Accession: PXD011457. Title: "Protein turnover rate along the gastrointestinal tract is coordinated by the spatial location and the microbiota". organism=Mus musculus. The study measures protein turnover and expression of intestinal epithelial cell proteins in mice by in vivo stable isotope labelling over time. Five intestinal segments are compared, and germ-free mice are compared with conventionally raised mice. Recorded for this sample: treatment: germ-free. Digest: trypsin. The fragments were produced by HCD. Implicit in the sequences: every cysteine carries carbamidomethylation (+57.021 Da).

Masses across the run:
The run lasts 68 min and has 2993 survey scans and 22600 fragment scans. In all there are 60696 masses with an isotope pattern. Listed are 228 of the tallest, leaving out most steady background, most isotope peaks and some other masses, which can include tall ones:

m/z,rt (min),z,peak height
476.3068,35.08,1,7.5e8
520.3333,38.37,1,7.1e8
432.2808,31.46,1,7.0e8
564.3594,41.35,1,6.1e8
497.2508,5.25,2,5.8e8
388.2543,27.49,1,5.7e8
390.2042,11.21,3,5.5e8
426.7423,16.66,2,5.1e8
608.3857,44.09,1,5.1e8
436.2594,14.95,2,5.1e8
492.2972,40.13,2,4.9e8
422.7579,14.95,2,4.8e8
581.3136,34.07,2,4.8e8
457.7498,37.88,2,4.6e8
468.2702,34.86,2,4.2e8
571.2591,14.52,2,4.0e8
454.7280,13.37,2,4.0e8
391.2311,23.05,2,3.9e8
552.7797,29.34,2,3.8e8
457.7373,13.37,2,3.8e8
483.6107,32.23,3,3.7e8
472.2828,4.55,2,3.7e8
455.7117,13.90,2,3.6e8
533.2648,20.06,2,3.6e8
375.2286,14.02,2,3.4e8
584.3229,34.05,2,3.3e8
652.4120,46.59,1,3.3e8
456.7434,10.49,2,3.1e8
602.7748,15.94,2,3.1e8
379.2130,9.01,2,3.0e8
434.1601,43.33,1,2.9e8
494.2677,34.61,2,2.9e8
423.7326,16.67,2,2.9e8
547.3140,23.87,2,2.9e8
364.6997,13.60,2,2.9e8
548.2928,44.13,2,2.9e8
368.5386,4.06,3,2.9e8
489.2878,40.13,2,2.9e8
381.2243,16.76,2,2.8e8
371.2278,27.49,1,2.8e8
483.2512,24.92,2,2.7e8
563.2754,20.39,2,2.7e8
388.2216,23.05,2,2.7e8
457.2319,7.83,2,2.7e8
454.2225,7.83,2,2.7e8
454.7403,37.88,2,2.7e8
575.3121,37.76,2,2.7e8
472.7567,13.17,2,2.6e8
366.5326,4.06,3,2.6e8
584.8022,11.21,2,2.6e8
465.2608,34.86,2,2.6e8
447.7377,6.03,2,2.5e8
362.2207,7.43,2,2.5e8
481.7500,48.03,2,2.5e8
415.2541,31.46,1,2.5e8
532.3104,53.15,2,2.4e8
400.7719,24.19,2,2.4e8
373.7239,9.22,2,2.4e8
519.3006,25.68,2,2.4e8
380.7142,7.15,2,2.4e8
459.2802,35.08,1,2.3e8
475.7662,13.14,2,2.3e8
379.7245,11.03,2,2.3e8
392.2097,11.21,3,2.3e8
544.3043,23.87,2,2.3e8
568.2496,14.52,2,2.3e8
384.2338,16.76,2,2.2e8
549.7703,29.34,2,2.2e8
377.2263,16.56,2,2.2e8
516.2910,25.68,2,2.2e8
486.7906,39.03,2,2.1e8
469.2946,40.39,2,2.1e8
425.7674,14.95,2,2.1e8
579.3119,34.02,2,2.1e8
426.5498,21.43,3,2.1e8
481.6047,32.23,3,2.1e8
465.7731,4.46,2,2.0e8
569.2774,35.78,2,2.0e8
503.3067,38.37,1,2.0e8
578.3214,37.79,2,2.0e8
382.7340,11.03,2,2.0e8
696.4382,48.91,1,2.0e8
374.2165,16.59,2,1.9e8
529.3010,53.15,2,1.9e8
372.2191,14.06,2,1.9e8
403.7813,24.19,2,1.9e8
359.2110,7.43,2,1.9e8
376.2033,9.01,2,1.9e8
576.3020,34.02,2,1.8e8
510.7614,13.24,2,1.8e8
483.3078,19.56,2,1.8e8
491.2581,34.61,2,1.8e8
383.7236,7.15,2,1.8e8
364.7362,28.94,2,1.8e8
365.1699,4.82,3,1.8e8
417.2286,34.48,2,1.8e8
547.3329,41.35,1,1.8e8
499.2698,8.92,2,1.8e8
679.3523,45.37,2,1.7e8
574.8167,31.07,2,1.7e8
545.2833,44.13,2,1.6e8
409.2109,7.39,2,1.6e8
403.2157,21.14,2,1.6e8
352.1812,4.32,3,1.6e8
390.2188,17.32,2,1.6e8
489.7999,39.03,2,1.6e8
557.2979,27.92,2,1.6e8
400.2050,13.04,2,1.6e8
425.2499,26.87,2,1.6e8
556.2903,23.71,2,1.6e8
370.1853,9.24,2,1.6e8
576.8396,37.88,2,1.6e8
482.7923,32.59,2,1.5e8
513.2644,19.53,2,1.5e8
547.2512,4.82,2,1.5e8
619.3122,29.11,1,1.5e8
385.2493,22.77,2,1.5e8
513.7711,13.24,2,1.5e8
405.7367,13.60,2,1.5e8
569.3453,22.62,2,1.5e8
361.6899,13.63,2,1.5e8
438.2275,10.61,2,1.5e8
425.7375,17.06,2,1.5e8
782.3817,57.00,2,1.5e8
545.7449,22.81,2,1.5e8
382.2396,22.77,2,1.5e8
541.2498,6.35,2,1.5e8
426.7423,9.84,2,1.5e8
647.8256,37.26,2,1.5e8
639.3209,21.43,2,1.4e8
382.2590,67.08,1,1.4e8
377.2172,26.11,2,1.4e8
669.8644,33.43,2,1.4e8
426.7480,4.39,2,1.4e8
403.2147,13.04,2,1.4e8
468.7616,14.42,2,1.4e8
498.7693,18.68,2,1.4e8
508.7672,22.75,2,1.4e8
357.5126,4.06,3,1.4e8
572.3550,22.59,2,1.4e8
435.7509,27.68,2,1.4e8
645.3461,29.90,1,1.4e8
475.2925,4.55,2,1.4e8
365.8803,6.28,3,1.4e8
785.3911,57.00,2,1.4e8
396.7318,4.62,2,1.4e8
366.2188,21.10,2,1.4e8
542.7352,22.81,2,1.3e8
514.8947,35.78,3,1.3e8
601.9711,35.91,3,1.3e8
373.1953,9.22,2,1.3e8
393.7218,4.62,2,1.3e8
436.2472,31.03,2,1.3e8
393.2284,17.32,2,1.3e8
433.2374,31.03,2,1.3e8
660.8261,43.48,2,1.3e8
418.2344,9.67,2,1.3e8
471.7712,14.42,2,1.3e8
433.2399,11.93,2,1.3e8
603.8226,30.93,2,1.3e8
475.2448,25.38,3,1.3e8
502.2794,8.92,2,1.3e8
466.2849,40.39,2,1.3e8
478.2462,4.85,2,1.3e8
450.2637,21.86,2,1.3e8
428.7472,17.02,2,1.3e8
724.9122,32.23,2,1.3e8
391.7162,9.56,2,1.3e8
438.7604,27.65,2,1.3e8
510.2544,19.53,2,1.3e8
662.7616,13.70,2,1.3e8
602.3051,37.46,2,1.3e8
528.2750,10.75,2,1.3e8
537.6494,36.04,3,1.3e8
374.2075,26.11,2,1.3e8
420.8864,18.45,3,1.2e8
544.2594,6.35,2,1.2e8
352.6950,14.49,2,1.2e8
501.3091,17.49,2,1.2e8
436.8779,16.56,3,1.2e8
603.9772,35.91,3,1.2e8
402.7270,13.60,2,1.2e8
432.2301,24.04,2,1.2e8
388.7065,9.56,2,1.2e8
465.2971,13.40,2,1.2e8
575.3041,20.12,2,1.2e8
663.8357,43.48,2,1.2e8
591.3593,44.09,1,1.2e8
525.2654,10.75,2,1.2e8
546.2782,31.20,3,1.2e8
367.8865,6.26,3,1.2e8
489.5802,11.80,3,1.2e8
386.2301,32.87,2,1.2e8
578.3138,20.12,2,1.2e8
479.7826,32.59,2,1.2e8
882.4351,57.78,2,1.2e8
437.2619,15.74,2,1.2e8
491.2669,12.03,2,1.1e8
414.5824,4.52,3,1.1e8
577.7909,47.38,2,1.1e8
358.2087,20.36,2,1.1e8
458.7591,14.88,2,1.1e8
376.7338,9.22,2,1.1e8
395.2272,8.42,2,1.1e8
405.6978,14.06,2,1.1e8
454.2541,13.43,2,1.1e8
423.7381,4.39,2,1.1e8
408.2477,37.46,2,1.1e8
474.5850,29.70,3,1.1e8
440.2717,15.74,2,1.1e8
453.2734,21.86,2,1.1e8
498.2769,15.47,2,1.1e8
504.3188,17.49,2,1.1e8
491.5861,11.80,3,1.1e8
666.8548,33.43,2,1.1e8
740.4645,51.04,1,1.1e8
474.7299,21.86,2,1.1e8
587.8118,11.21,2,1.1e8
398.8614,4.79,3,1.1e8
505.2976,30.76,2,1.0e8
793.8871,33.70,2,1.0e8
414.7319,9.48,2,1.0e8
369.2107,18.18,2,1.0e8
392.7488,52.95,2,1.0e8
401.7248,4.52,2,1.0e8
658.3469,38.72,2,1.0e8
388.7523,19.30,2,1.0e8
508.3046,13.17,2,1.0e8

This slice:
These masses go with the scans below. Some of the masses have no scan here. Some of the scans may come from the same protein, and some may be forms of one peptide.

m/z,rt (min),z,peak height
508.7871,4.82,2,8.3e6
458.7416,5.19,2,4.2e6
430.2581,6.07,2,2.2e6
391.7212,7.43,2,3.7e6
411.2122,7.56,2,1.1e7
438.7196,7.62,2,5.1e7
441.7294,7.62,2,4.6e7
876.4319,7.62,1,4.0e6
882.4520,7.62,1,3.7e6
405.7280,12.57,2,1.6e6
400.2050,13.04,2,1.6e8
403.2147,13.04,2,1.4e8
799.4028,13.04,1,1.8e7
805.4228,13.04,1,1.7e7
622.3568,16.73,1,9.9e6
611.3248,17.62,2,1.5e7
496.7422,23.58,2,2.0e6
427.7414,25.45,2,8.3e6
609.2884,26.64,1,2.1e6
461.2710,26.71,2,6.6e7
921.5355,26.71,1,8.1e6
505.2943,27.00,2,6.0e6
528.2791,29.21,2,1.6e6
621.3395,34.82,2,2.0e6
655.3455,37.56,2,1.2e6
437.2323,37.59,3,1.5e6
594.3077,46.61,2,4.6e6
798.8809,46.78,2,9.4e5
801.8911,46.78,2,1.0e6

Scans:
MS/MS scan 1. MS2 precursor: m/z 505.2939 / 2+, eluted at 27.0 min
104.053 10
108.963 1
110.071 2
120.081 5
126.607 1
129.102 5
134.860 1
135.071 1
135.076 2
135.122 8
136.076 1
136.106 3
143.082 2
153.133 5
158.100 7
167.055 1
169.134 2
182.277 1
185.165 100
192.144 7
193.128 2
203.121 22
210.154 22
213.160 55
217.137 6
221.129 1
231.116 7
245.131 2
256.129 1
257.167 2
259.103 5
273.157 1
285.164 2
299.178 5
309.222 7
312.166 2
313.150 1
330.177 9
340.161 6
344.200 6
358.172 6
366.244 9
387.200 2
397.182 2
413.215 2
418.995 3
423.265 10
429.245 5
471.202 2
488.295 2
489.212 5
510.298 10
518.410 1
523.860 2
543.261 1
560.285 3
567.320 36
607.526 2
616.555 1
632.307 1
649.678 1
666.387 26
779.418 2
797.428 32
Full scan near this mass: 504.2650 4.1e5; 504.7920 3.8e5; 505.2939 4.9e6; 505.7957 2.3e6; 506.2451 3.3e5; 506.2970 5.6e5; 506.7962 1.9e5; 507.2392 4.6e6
What it could be:
* VIMVGSGGVGK(+6): confident
Interpreted peaks: imm M at 104.05, y1-H2O+ at 135.12, y1-NH3+ at 136.11, y1+ at 153.13, a2+ at 185.17, y2-H2O+ at 192.14, y2-NH3+ at 193.13, internal-MV-CO at 203.12, y2+ at 210.15, b2+ at 213.16, internal-IM-CO at 217.14, internal-MV at 231.12, internal-IM at 245.13, internal-GSGG at 259.10, y3+ at 309.22, b3+ at 344.20, y4+ at 366.24, y5+ at 423.27, y6+ at 510.30, y7+ at 567.32, y8+ at 666.39, y9-H2O+ at 779.42, y9+ at 797.43

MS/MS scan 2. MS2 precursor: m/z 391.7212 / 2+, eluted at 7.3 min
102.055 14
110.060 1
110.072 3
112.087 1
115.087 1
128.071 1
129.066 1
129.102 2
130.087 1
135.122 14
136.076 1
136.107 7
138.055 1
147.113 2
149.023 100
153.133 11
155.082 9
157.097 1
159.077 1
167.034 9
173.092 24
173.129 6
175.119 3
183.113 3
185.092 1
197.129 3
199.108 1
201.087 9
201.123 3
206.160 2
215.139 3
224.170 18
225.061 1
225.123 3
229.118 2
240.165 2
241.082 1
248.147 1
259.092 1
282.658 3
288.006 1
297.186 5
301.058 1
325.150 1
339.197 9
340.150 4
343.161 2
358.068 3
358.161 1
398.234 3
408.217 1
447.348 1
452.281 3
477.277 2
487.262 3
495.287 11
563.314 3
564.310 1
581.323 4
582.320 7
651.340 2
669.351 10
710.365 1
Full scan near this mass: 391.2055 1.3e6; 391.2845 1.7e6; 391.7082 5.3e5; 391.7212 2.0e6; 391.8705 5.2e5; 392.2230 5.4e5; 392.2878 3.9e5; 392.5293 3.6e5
What it could be:
* ISSPTGSK(+6): confident
Interpreted peaks: y1-H2O+ at 135.12, y1-NH3+ at 136.11, y1+ at 153.13, a2+ at 173.13, b2-H2O+ at 183.11, b2+ at 201.12, y2+ at 240.17, y5++ at 248.15, y6-H2O++ at 282.66, y3+ at 297.19, internal-SPTG at 343.16, y4+ at 398.23, y5-H2O+ at 477.28, y5+ at 495.29, y6-H2O+ at 564.31, y6+ at 582.32, y7-H2O+ at 651.34, y7+ at 669.35

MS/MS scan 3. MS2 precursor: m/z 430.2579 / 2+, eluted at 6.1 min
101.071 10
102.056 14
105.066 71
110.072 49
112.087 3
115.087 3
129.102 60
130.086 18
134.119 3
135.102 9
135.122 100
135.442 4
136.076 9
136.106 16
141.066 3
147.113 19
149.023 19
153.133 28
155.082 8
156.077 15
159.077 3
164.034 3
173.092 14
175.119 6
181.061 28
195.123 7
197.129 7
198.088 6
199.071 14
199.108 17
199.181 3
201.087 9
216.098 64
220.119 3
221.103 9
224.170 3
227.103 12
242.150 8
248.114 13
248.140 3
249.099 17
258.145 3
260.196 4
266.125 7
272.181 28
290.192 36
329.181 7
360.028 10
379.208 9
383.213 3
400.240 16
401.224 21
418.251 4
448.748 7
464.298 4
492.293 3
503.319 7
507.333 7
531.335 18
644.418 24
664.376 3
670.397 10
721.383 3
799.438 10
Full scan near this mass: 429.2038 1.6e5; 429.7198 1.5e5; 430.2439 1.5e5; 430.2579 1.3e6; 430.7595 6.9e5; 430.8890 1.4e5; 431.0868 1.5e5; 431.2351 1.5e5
What it could be:
* SQLIQHK(+6): confident
Interpreted peaks: imm Q at 101.07, imm H at 110.07, y1-H2O+ at 135.12, y1-NH3+ at 136.11, y1+ at 153.13, b2-H2O+ at 198.09, b2-NH3+ at 199.07, b2+ at 216.10, y2-H2O+ at 272.18, y2+ at 290.19, b3+ at 329.18, internal-IQH at 379.21, y3-H2O+ at 400.24, y3-NH3+ at 401.22, y3+ at 418.25, internal-LIQH at 492.29, y4+ at 531.34, y5+ at 644.42

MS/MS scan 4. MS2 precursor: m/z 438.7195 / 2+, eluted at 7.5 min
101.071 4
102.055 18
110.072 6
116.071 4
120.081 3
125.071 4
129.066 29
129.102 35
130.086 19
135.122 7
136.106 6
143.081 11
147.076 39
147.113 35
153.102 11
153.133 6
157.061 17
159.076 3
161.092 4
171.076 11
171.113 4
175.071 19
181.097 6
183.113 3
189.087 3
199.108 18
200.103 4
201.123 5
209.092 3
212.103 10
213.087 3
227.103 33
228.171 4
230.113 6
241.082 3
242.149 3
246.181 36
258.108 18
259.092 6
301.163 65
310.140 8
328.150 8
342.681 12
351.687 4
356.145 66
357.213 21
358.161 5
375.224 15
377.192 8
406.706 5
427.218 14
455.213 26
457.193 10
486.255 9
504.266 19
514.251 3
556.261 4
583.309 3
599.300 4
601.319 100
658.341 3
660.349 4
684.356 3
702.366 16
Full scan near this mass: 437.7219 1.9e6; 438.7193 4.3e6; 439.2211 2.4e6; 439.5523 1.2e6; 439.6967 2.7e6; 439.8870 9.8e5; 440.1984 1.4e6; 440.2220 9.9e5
What it could be:
* SSTPEEVK: confident
Interpreted peaks: imm E at 102.06, y1-H2O+ at 129.10, y1-NH3+ at 130.09, a2+ at 147.08, y1+ at 147.11, b2-H2O+ at 157.06, internal-ST-CO at 161.09, internal-ST-H2O at 171.08, internal-TP-CO at 171.11, b2+ at 175.07, internal-TP-H2O at 181.10, internal-ST at 189.09, internal-TP at 199.11, internal-PE-H2O at 209.09, internal-PE at 227.10, y2-H2O+ at 228.17, internal-EE-H2O at 241.08, y2+ at 246.18, b3-H2O+ at 258.11, internal-EE at 259.09, y5++ at 301.16, internal-TPE-H2O at 310.14, internal-TPE at 328.15, y6-H2O++ at 342.68, y6++ at 351.69, internal-PEE at 356.15, y3-H2O+ at 357.21, internal-EEV at 358.16, y3+ at 375.22, internal-PEEV at 455.21, internal-TPEE at 457.19, y4-H2O+ at 486.26, y4+ at 504.27, y5-H2O+ at 583.31, y5+ at 601.32, y6-H2O+ at 684.36, y6+ at 702.37

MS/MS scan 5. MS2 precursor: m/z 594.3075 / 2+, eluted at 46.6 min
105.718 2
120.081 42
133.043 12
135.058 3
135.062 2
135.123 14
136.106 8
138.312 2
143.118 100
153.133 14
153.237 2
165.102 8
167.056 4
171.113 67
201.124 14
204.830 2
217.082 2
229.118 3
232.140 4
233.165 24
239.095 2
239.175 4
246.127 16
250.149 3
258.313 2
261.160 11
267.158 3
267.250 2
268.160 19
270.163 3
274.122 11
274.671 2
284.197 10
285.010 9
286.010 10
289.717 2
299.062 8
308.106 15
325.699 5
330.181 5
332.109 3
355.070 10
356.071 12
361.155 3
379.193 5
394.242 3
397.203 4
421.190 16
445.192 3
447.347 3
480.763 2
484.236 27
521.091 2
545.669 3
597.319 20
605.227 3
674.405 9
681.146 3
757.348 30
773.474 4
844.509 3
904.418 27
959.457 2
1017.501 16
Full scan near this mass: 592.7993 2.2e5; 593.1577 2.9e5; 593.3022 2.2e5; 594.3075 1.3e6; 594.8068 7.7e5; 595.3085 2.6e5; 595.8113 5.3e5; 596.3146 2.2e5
What it could be:
* AVLFCLSEDK(+6): confident
Interpreted peaks: imm F at 120.08, imm C(cam) at 133.04, y1-H2O+ at 135.12, y1-NH3+ at 136.11, a2+ at 143.12, y1+ at 153.13, b2+ at 171.11, internal-LS at 201.12, internal-SE at 217.08, internal-LF-CO at 233.17, internal-CL-CO at 246.13, y2-H2O+ at 250.15, internal-LF at 261.16, y2+ at 268.16, internal-CL at 274.12, b3+ at 284.20, internal-FC at 308.11, internal-SED at 332.11, internal-CLS at 361.16, y3-H2O+ at 379.19, y3+ at 397.20, internal-LFC at 421.19, internal-LSED at 445.19, y4+ at 484.24, y5+ at 597.32, y6+ at 757.35, y7+ at 904.42, y8+ at 1017.50

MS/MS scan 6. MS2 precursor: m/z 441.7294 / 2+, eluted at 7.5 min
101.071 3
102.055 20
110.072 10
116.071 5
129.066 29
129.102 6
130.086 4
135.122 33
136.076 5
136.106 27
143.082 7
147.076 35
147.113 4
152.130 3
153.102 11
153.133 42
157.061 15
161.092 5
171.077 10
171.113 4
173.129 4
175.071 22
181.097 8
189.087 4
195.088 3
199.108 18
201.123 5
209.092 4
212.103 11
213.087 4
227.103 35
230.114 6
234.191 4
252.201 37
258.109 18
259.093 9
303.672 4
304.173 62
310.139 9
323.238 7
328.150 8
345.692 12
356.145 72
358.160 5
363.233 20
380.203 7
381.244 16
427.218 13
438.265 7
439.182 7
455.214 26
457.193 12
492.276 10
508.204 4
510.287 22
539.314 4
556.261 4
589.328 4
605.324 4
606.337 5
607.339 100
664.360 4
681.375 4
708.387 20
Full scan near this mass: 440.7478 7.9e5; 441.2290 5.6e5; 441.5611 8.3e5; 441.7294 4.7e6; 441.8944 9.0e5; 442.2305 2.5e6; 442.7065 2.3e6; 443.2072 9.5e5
Relative to scan 4, the neutral mass is about 6.02 Da heavier. Shared peaks include scan 4's b2+. Shifted by that mass: scan 4's y1+ to 153.13, y2+ to 252.20, y3+ to 381.24, y4+ to 510.29, y5+ to 607.34.
What it could be:
* SSTPEEVK(+6): confident
Interpreted peaks: imm E at 102.06, y1-H2O+ at 135.12, y1-NH3+ at 136.11, a2+ at 147.08, y1+ at 153.13, b2-H2O+ at 157.06, internal-ST-CO at 161.09, internal-ST-H2O at 171.08, internal-TP-CO at 171.11, b2+ at 175.07, internal-TP-H2O at 181.10, internal-ST at 189.09, internal-TP at 199.11, internal-PE-H2O at 209.09, internal-PE at 227.10, y2-H2O+ at 234.19, y2+ at 252.20, b3-H2O+ at 258.11, internal-EE at 259.09, y5++ at 304.17, internal-TPE-H2O at 310.14, internal-TPE at 328.15, y6-H2O++ at 345.69, internal-PEE at 356.15, internal-EEV at 358.16, y3-H2O+ at 363.23, y3+ at 381.24, internal-PEEV at 455.21, internal-TPEE at 457.19, y4-H2O+ at 492.28, y4+ at 510.29, y5-H2O+ at 589.33, y5+ at 607.34, y6+ at 708.39

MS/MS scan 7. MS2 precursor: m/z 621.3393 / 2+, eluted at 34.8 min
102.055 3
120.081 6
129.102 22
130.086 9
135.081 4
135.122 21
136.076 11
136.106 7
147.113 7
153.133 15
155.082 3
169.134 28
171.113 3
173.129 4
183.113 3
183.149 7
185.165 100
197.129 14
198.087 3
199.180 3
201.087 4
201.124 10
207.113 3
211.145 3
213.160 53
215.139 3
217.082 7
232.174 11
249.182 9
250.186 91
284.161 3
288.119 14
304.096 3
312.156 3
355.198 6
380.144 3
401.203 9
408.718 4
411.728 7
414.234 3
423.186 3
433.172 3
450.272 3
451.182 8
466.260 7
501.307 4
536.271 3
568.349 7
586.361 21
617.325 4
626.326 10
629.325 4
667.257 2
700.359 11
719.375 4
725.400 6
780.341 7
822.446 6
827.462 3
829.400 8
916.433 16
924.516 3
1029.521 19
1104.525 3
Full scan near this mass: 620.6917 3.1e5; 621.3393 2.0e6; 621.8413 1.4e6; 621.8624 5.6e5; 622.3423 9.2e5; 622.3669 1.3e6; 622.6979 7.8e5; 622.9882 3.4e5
What it could be:
* VILSEAYTDPK(+6): confident
Interpreted peaks: imm E at 102.06, y1-H2O+ at 135.12, imm Y at 136.08, y1-NH3+ at 136.11, y1+ at 153.13, internal-LS-CO at 173.13, internal-LS-H2O at 183.11, a2+ at 185.17, internal-EA at 201.09, internal-LS at 201.12, b2+ at 213.16, internal-SE at 217.08, y2-H2O+ at 232.17, y2+ at 250.19, internal-SEA at 288.12, internal-YTD at 380.14, internal-LSEA at 401.20, internal-SEAY at 451.18, y4+ at 466.26, y5+ at 629.33, y6+ at 700.36, y7+ at 829.40, y8+ at 916.43, y9+ at 1029.52

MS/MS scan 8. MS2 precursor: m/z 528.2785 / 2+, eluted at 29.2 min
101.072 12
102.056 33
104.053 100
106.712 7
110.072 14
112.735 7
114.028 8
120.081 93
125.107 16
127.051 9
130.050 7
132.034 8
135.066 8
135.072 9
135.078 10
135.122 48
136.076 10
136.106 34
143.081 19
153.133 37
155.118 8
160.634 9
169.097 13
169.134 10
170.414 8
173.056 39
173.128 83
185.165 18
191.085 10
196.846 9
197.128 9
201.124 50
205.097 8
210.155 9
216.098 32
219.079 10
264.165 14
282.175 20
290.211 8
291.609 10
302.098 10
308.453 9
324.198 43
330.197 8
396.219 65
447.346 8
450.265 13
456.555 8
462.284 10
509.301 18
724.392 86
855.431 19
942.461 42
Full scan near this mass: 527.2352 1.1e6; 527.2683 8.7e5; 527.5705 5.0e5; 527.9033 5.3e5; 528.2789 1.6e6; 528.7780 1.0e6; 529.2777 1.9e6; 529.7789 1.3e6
What it could be:
* LSMSQLNEK(+6): confident
Interpreted peaks: imm Q at 101.07, imm E at 102.06, imm M at 104.05, y1-H2O+ at 135.12, y1-NH3+ at 136.11, y1+ at 153.13, a2+ at 173.13, internal-SM-CO at 191.09, b2+ at 201.12, internal-SQ at 216.10, internal-SM at 219.08, y2-H2O+ at 264.17, y2+ at 282.18, y3+ at 396.22, y4+ at 509.30, y6+ at 724.39, y7+ at 855.43, y8+ at 942.46

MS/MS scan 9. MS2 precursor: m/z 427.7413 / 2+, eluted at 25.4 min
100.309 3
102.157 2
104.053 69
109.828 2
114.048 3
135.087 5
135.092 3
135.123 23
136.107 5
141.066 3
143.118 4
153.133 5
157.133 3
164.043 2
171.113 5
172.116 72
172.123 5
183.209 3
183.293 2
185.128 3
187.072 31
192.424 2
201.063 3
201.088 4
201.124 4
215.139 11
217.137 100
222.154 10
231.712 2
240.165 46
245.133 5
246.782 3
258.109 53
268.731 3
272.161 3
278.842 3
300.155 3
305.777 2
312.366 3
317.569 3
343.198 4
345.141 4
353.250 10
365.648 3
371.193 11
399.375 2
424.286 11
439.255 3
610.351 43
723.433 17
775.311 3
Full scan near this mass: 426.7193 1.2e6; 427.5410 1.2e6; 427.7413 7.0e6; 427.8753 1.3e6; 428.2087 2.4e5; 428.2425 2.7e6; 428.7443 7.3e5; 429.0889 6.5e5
What it could be:
* MLGEALSK(+6): confident
Interpreted peaks: imm M at 104.05, y1-H2O+ at 135.12, y1-NH3+ at 136.11, internal-LG-CO at 143.12, y1+ at 153.13, internal-AL-CO at 157.13, internal-LG at 171.11, internal-AL at 185.13, internal-GE at 187.07, internal-EA at 201.09, internal-LS at 201.12, a2+ at 217.14, y2-H2O+ at 222.15, y2+ at 240.17, b2+ at 245.13, internal-GEA at 258.11, internal-ALS at 272.16, internal-LGE at 300.16, y3+ at 353.25, internal-LGEA at 371.19, y4+ at 424.29, y6+ at 610.35, y7+ at 723.43

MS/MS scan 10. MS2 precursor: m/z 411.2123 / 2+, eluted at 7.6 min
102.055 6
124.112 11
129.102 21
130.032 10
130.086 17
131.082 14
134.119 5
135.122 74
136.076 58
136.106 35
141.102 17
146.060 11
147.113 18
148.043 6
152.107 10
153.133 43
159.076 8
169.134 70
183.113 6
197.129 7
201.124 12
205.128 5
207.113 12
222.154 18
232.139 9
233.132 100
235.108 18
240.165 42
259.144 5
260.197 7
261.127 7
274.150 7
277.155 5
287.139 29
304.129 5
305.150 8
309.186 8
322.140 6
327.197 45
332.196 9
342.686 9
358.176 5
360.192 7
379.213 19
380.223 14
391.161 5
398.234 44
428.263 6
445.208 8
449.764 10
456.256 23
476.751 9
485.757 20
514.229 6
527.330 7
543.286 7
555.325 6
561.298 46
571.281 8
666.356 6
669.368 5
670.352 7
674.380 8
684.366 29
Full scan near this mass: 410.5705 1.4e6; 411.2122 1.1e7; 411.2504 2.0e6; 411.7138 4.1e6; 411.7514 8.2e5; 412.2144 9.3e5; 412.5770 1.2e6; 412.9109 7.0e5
What it could be:
* M(ox)IYASSK(+6): confident
Interpreted peaks: internal-AS-CO at 131.08, y1-H2O+ at 135.12, imm Y at 136.08, y1-NH3+ at 136.11, y1+ at 153.13, internal-AS at 159.08, b2-CH4SO+ at 197.13, internal-YA-CO at 207.11, y2-H2O+ at 222.15, a2+ at 233.13, internal-YA at 235.11, y2+ at 240.17, b2+ at 261.13, internal-IY at 277.16, internal-YAS-H2O at 304.13, y3-H2O+ at 309.19, internal-YAS at 322.14, y3+ at 327.20, b3-CH4SO+ at 360.19, prec-CH4SO++ at 379.21, y4-H2O+ at 380.22, y4+ at 398.23, y5-H2O+ at 543.29, y5+ at 561.30, y6+ at 674.38

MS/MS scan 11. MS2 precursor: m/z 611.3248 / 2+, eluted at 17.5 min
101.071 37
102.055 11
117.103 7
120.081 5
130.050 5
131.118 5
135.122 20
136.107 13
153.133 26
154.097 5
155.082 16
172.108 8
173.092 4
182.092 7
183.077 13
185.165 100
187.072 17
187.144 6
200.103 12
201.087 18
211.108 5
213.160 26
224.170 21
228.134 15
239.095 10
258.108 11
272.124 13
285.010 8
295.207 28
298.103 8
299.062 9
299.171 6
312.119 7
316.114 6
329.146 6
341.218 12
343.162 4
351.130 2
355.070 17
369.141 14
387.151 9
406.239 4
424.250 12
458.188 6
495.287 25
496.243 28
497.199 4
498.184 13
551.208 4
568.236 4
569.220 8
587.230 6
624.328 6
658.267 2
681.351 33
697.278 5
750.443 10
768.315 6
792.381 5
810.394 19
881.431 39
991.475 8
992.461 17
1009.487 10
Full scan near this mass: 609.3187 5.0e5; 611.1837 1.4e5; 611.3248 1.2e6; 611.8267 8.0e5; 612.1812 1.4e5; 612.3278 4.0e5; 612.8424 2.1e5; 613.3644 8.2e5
What it could be:
* IVQAEGEAEAAK(+6): confident
Interpreted peaks: imm Q at 101.07, imm E at 102.06, y1-H2O+ at 135.12, y1-NH3+ at 136.11, y1+ at 153.13, internal-QA-CO at 172.11, internal-AE-CO at 173.09, internal-AE-H2O at 183.08, a2+ at 185.17, internal-EG at 187.07, internal-QA at 200.10, internal-AE at 201.09, b2+ at 213.16, y2+ at 224.17, internal-VQ at 228.13, internal-AEG at 258.11, internal-AEA at 272.12, y3+ at 295.21, internal-EGE-H2O at 298.10, internal-VQA at 299.17, internal-EGE at 316.11, internal-QAE at 329.15, b3+ at 341.22, internal-AEAA at 343.16, internal-AEGE at 387.15, y4-H2O+ at 406.24, y4+ at 424.25, y5+ at 495.29, y10-H2O++ at 496.24, y6+ at 624.33, y7+ at 681.35, y8-H2O+ at 792.38, y8+ at 810.39, y9+ at 881.43, y10-H2O+ at 991.48, y10-NH3+ at 992.46, y10+ at 1009.49

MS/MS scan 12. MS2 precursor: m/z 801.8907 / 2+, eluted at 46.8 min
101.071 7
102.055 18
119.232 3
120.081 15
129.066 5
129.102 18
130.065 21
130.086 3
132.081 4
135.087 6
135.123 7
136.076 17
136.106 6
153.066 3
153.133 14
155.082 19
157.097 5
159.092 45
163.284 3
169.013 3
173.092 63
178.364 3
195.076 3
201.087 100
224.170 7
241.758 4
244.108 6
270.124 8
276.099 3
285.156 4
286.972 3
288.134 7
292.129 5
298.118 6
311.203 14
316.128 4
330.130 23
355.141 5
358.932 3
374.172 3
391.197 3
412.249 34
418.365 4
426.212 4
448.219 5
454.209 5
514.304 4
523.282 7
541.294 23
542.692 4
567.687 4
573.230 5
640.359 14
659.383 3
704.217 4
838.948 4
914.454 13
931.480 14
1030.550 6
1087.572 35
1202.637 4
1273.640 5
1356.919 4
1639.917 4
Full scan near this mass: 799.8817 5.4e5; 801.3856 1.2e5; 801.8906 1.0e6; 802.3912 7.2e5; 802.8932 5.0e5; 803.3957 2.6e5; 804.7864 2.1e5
What it could be:
* AEEWGVQYVETSAK(+6): confident
Interpreted peaks: imm Q at 101.07, imm E at 102.06, internal-GV-CO at 129.10, y1-H2O+ at 135.12, imm Y at 136.08, y1-NH3+ at 136.11, y1+ at 153.13, internal-GV at 157.10, imm W at 159.09, a2+ at 173.09, b2+ at 201.09, y2+ at 224.17, internal-WG at 244.11, internal-GVQ at 285.16, internal-EW-CO at 288.13, internal-QY at 292.13, internal-EW-H2O at 298.12, y3+ at 311.20, internal-EW at 316.13, b3+ at 330.13, internal-VQY at 391.20, y4+ at 412.25, internal-GVQY at 448.22, y5-H2O+ at 523.28, y5+ at 541.29, b5+ at 573.23, y6+ at 640.36, y8-NH3+ at 914.45, y8+ at 931.48, y9+ at 1030.55, y10+ at 1087.57, y11+ at 1273.64

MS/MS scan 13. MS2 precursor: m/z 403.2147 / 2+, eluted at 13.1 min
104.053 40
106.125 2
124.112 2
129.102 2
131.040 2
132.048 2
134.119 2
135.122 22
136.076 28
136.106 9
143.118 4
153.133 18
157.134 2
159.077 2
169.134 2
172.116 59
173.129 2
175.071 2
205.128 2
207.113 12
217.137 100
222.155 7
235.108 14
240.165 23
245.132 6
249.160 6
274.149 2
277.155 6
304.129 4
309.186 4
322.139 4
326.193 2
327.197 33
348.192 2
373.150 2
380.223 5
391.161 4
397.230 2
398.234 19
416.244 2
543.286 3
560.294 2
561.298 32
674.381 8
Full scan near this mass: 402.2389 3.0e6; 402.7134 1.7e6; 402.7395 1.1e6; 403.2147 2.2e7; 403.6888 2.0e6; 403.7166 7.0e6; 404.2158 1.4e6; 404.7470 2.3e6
Against scan 10, this peptide measures about 16.00 Da lighter. Recurring here: that scan's y1+, y2+, y3+, y4+, y5+ and y6+. Shifted by that mass: that scan's b2+ to 245.13.
What it could be:
* MIYASSK(+6): confident
Interpreted peaks: imm M at 104.05, y1-H2O+ at 135.12, imm Y at 136.08, y1-NH3+ at 136.11, y1+ at 153.13, internal-AS at 159.08, internal-SS at 175.07, internal-YA-CO at 207.11, a2+ at 217.14, y2-H2O+ at 222.16, internal-YA at 235.11, y2+ at 240.17, b2+ at 245.13, internal-IY-CO at 249.16, internal-IY at 277.16, internal-YAS-H2O at 304.13, y3-H2O+ at 309.19, internal-YAS at 322.14, y3+ at 327.20, internal-IYA at 348.19, y4-H2O+ at 380.22, y4+ at 398.23, y5-H2O+ at 543.29, y5+ at 561.30, y6+ at 674.38

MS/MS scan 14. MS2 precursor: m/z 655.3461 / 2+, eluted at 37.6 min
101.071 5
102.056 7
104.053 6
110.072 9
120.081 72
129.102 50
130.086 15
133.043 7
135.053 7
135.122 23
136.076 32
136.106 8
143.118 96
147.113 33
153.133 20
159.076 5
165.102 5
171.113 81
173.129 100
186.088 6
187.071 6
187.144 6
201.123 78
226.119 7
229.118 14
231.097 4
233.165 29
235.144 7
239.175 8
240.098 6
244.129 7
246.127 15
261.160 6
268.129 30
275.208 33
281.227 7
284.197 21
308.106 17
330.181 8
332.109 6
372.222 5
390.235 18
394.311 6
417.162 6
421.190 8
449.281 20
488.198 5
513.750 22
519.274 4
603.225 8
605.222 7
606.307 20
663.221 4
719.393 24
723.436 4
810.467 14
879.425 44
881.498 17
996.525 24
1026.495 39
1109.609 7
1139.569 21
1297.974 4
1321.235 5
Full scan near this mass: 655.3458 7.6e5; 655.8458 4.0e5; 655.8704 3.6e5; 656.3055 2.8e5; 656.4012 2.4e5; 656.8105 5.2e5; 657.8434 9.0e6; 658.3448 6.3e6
Against scan 5, the neutral mass is about 122.08 Da heavier. The peaks in common include scan 5's b2+ and b3+. Shifted by that mass: that scan's y1+ to 275.21 (y2+ here), y2+ to 390.24 (y3+ here), y3+ to 519.27 (y4+ here), y4+ to 606.31 (y5+ here), y5+ to 719.39 (y6+ here).
What it could be:
* AVLFCLSEDKK: confident
Interpreted peaks: imm E at 102.06, imm F at 120.08, y1-H2O+ at 129.10, y1-NH3+ at 130.09, imm C(cam) at 133.04, a2+ at 143.12, y1+ at 147.11, b2+ at 171.11, internal-LS-CO at 173.13, internal-LS at 201.12, internal-LF-CO at 233.17, internal-DK at 244.13, internal-LF at 261.16, y2+ at 275.21, b3+ at 284.20, internal-FC at 308.11, internal-SED at 332.11, y3-H2O+ at 372.22, y3+ at 390.24, internal-LFC at 421.19, y8++ at 513.75, y4+ at 519.27, y5+ at 606.31, y6+ at 719.39, y7+ at 879.43, y8+ at 1026.50, y9+ at 1139.57

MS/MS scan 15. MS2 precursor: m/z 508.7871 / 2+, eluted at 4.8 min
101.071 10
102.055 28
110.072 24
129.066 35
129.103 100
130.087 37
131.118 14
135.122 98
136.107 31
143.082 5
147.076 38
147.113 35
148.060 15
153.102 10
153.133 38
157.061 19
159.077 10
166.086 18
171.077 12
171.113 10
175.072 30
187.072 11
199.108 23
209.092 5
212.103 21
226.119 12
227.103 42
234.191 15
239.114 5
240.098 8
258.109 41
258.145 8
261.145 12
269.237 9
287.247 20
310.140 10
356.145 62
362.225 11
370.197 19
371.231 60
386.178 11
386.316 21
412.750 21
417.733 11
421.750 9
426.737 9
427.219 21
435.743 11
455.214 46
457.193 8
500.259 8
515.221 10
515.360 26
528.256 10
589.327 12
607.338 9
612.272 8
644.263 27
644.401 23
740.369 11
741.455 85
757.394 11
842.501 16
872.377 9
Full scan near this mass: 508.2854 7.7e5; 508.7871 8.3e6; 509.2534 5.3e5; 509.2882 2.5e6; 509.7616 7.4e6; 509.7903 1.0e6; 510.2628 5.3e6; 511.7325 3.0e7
Compared with scan 6, this peptide measures about 134.12 Da heavier. The peaks in common include scan 6's b2+ and y1+. Shifted by that mass, divided by the ion's charge: scan 6's y2+ to 386.32 (y3+ here), y3+ to 515.36 (y4+ here), y4+ to 644.40 (y5+ here), y5+ to 741.46 (y6+ here), y5++ to 371.23 (y6++ here).
What it could be:
* SSTPEEVK(+6)K(+6): confident
Interpreted peaks: imm E at 102.06, y1-H2O+ at 135.12, y1-NH3+ at 136.11, a2+ at 147.08, y1+ at 153.13, b2-H2O+ at 157.06, b2+ at 175.07, b3-H2O+ at 258.11, y2-H2O+ at 269.24, y2+ at 287.25, internal-PEE at 356.15, y6-H2O++ at 362.23, y6++ at 371.23, y3+ at 386.32, y7-H2O++ at 412.75, y7++ at 421.75, internal-PEEV at 455.21, internal-TPEE at 457.19, y4+ at 515.36, internal-PEEVK(+6) at 589.33, y5+ at 644.40, y6+ at 741.46, y7+ at 842.50

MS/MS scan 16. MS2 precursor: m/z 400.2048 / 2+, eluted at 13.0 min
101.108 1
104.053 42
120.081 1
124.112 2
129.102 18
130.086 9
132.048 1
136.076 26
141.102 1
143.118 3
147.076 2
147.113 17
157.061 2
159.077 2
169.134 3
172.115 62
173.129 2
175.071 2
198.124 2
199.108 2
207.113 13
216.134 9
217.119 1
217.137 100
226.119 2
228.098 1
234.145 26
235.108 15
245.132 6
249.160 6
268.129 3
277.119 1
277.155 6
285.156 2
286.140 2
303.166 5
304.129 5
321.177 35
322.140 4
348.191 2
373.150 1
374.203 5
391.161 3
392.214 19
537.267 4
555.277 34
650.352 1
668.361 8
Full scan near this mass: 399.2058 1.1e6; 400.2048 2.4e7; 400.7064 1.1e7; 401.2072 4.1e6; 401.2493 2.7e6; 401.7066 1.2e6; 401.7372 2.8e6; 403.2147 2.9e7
Compared with scan 13, the neutral mass is about 6.02 Da lighter. The peaks in common include scan 13's b2+. Shifted by that mass: that scan's y1+ to 147.11, y2+ to 234.15, y3+ to 321.18, y4+ to 392.21, y5+ to 555.28.
What it could be:
* MIYASSK: confident
Interpreted peaks: imm K at 101.11, imm M at 104.05, y1-H2O+ at 129.10, y1-NH3+ at 130.09, imm Y at 136.08, internal-SS-CO at 147.08, y1+ at 147.11, internal-SS-H2O at 157.06, internal-AS at 159.08, internal-SS at 175.07, internal-YA-CO at 207.11, y2-H2O+ at 216.13, y2-NH3+ at 217.12, a2+ at 217.14, y2+ at 234.15, internal-YA at 235.11, b2+ at 245.13, internal-IY-CO at 249.16, internal-IY at 277.16, y3-H2O+ at 303.17, internal-YAS-H2O at 304.13, y3+ at 321.18, internal-YAS at 322.14, internal-IYA at 348.19, y4-H2O+ at 374.20, y4+ at 392.21, y5-H2O+ at 537.27, y5+ at 555.28, y6-H2O+ at 650.35, y6+ at 668.36

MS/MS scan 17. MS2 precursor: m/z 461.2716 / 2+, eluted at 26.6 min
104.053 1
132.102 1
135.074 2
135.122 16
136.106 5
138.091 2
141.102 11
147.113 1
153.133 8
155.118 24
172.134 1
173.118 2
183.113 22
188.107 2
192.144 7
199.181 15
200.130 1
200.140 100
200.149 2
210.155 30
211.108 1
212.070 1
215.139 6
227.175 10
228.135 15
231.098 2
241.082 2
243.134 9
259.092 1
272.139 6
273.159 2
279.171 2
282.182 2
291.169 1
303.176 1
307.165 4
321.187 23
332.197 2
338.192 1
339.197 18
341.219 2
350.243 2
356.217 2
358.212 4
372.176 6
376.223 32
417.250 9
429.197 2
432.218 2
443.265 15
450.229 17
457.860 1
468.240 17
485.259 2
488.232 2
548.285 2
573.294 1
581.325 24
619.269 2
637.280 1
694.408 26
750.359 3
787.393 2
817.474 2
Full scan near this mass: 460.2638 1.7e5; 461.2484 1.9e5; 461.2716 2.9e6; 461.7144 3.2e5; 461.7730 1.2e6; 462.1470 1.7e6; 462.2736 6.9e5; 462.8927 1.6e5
What it could be:
* NIILEEGK(+6): confident
Interpreted peaks: y1-H2O+ at 135.12, y1-NH3+ at 136.11, y1+ at 153.13, y2-H2O+ at 192.14, internal-II-CO at 199.18, a2+ at 200.14, y2+ at 210.16, b2-NH3+ at 211.11, internal-LE-CO at 215.14, internal-II at 227.18, b2+ at 228.14, internal-EE-CO at 231.10, internal-EE-H2O at 241.08, internal-LE at 243.13, internal-EE at 259.09, y5++ at 291.17, y3-H2O+ at 321.19, y3+ at 339.20, b3+ at 341.22, internal-ILE at 356.22, internal-LEE at 372.18, internal-LEEG at 429.20, y4-H2O+ at 450.23, y4+ at 468.24, internal-ILEE at 485.26, y5+ at 581.33, y6+ at 694.41

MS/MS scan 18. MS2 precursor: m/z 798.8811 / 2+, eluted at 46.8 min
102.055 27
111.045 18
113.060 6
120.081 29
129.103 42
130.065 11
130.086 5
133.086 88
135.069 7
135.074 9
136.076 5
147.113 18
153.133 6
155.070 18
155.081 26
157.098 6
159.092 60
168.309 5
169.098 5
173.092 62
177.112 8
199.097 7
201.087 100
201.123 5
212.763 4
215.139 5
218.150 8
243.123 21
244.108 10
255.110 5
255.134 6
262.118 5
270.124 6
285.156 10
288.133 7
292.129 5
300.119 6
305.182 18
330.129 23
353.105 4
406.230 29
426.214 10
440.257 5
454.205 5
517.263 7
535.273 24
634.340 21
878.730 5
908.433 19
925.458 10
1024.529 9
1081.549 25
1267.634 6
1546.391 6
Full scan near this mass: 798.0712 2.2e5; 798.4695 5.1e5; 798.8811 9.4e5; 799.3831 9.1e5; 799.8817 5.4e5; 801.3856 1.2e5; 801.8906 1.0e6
Against scan 12, this peptide measures about 6.02 Da lighter. Shared peaks include that scan's b2+ and b3+. Shifted by that mass: scan 12's y1+ to 147.11, y2+ to 218.15, y3+ to 305.18, y4+ to 406.23, y5+ to 535.27.
What it could be:
* AEEWGVQYVETSAK: confident
Interpreted peaks: imm E at 102.06, y1-H2O+ at 129.10, y1-NH3+ at 130.09, imm Y at 136.08, y1+ at 147.11, internal-GV at 157.10, imm W at 159.09, a2+ at 173.09, b2+ at 201.09, y2-NH3+ at 201.12, y2+ at 218.15, internal-WG at 244.11, internal-GVQ at 285.16, internal-QY at 292.13, y3+ at 305.18, b3+ at 330.13, y4+ at 406.23, y5-H2O+ at 517.26, y5+ at 535.27, y6+ at 634.34, y8-NH3+ at 908.43, y8+ at 925.46, y9+ at 1024.53, y10+ at 1081.55, y11+ at 1267.63

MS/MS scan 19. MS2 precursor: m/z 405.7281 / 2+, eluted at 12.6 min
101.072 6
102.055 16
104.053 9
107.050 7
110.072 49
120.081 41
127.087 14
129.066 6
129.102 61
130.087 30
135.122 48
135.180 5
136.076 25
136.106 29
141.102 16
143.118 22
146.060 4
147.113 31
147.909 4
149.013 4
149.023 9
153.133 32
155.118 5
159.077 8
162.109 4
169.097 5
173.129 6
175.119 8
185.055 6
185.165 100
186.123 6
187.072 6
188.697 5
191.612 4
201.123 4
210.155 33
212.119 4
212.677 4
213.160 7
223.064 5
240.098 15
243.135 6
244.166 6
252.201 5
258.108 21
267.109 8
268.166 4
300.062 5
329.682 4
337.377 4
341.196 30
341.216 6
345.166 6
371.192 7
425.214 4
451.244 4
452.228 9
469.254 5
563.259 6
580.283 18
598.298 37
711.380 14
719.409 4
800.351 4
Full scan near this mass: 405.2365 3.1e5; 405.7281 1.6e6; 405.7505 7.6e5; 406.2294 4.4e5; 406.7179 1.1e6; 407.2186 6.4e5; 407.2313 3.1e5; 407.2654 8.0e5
What it could be:
* VIEQMGK(+6): confident
Interpreted peaks: imm Q at 101.07, imm E at 102.06, imm M at 104.05, y1-H2O+ at 135.12, y1-NH3+ at 136.11, y1+ at 153.13, a2+ at 185.17, y2+ at 210.16, b2+ at 213.16, y3+ at 341.20, internal-IEQ at 371.19, y4-H2O+ at 451.24, y4-NH3+ at 452.23, y4+ at 469.25, y5-H2O+ at 580.28, y5+ at 598.30, y6+ at 711.38

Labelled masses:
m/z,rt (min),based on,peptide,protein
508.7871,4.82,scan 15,SSTPEEVK(+6)K(+6),Cfl1
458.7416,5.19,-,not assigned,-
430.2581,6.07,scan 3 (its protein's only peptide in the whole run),SQLIQHK(+6),Muc1 (rests on one peptide)
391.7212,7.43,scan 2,ISSPTGSK(+6),Phb2
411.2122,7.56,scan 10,M(ox)IYASSK(+6),Cfl1 (or a close relative)
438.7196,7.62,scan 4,SSTPEEVK,Cfl1
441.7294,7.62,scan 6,SSTPEEVK(+6),Cfl1
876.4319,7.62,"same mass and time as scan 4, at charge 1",SSTPEEVK,Cfl1
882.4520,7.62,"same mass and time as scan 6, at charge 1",SSTPEEVK(+6),Cfl1
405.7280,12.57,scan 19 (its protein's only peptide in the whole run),VIEQMGK(+6),Ddx19a (rests on one peptide)
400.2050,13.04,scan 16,MIYASSK,Cfl1 (or a close relative)
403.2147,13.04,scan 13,MIYASSK(+6),Cfl1 (or a close relative)
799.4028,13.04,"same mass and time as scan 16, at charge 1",MIYASSK,Cfl1 (or a close relative)
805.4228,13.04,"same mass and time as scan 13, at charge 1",MIYASSK(+6),Cfl1 (or a close relative)
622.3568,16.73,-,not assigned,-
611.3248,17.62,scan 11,IVQAEGEAEAAK(+6),Phb2
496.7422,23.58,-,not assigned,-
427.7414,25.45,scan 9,MLGEALSK(+6),Phb2
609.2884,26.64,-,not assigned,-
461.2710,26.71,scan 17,NIILEEGK(+6),Cfl1
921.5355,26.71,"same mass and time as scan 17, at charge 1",NIILEEGK(+6),Cfl1
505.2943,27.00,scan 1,VIMVGSGGVGK(+6),Ralb (or a close relative)
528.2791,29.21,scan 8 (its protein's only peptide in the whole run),LSMSQLNEK(+6),Dhx9 (rests on one peptide)
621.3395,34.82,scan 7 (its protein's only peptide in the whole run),VILSEAYTDPK(+6),Tradd (rests on one peptide)
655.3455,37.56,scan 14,AVLFCLSEDKK,Cfl1
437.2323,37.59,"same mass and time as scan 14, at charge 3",AVLFCLSEDKK,Cfl1
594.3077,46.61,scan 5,AVLFCLSEDK(+6),Cfl1
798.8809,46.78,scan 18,AEEWGVQYVETSAK,Ralb
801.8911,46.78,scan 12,AEEWGVQYVETSAK(+6),Ralb

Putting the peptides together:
- Scans 1, 12 and 18: 2 peptides of Ras-related protein Ral-B (Ralb, Q9JIW9). These scans cover residues 17-27 and 147-160 of its 206 residues. 1 of the peptides could also come from a close relative.
- Scans 2, 9 and 11: 3 peptides of Prohibitin-2 (Phb2, O35129). These scans cover residues 90-97 and 225-244 of its 299 residues.
- Scans 4, 5, 6, 10, 13, 14, 15, 16 and 17: 6 peptides of Cofilin-1 (Cfl1, P18760). These scans cover residues 23-31, 35-53 and 115-121 of its 166 residues. 1 of the peptides could also come from a close relative.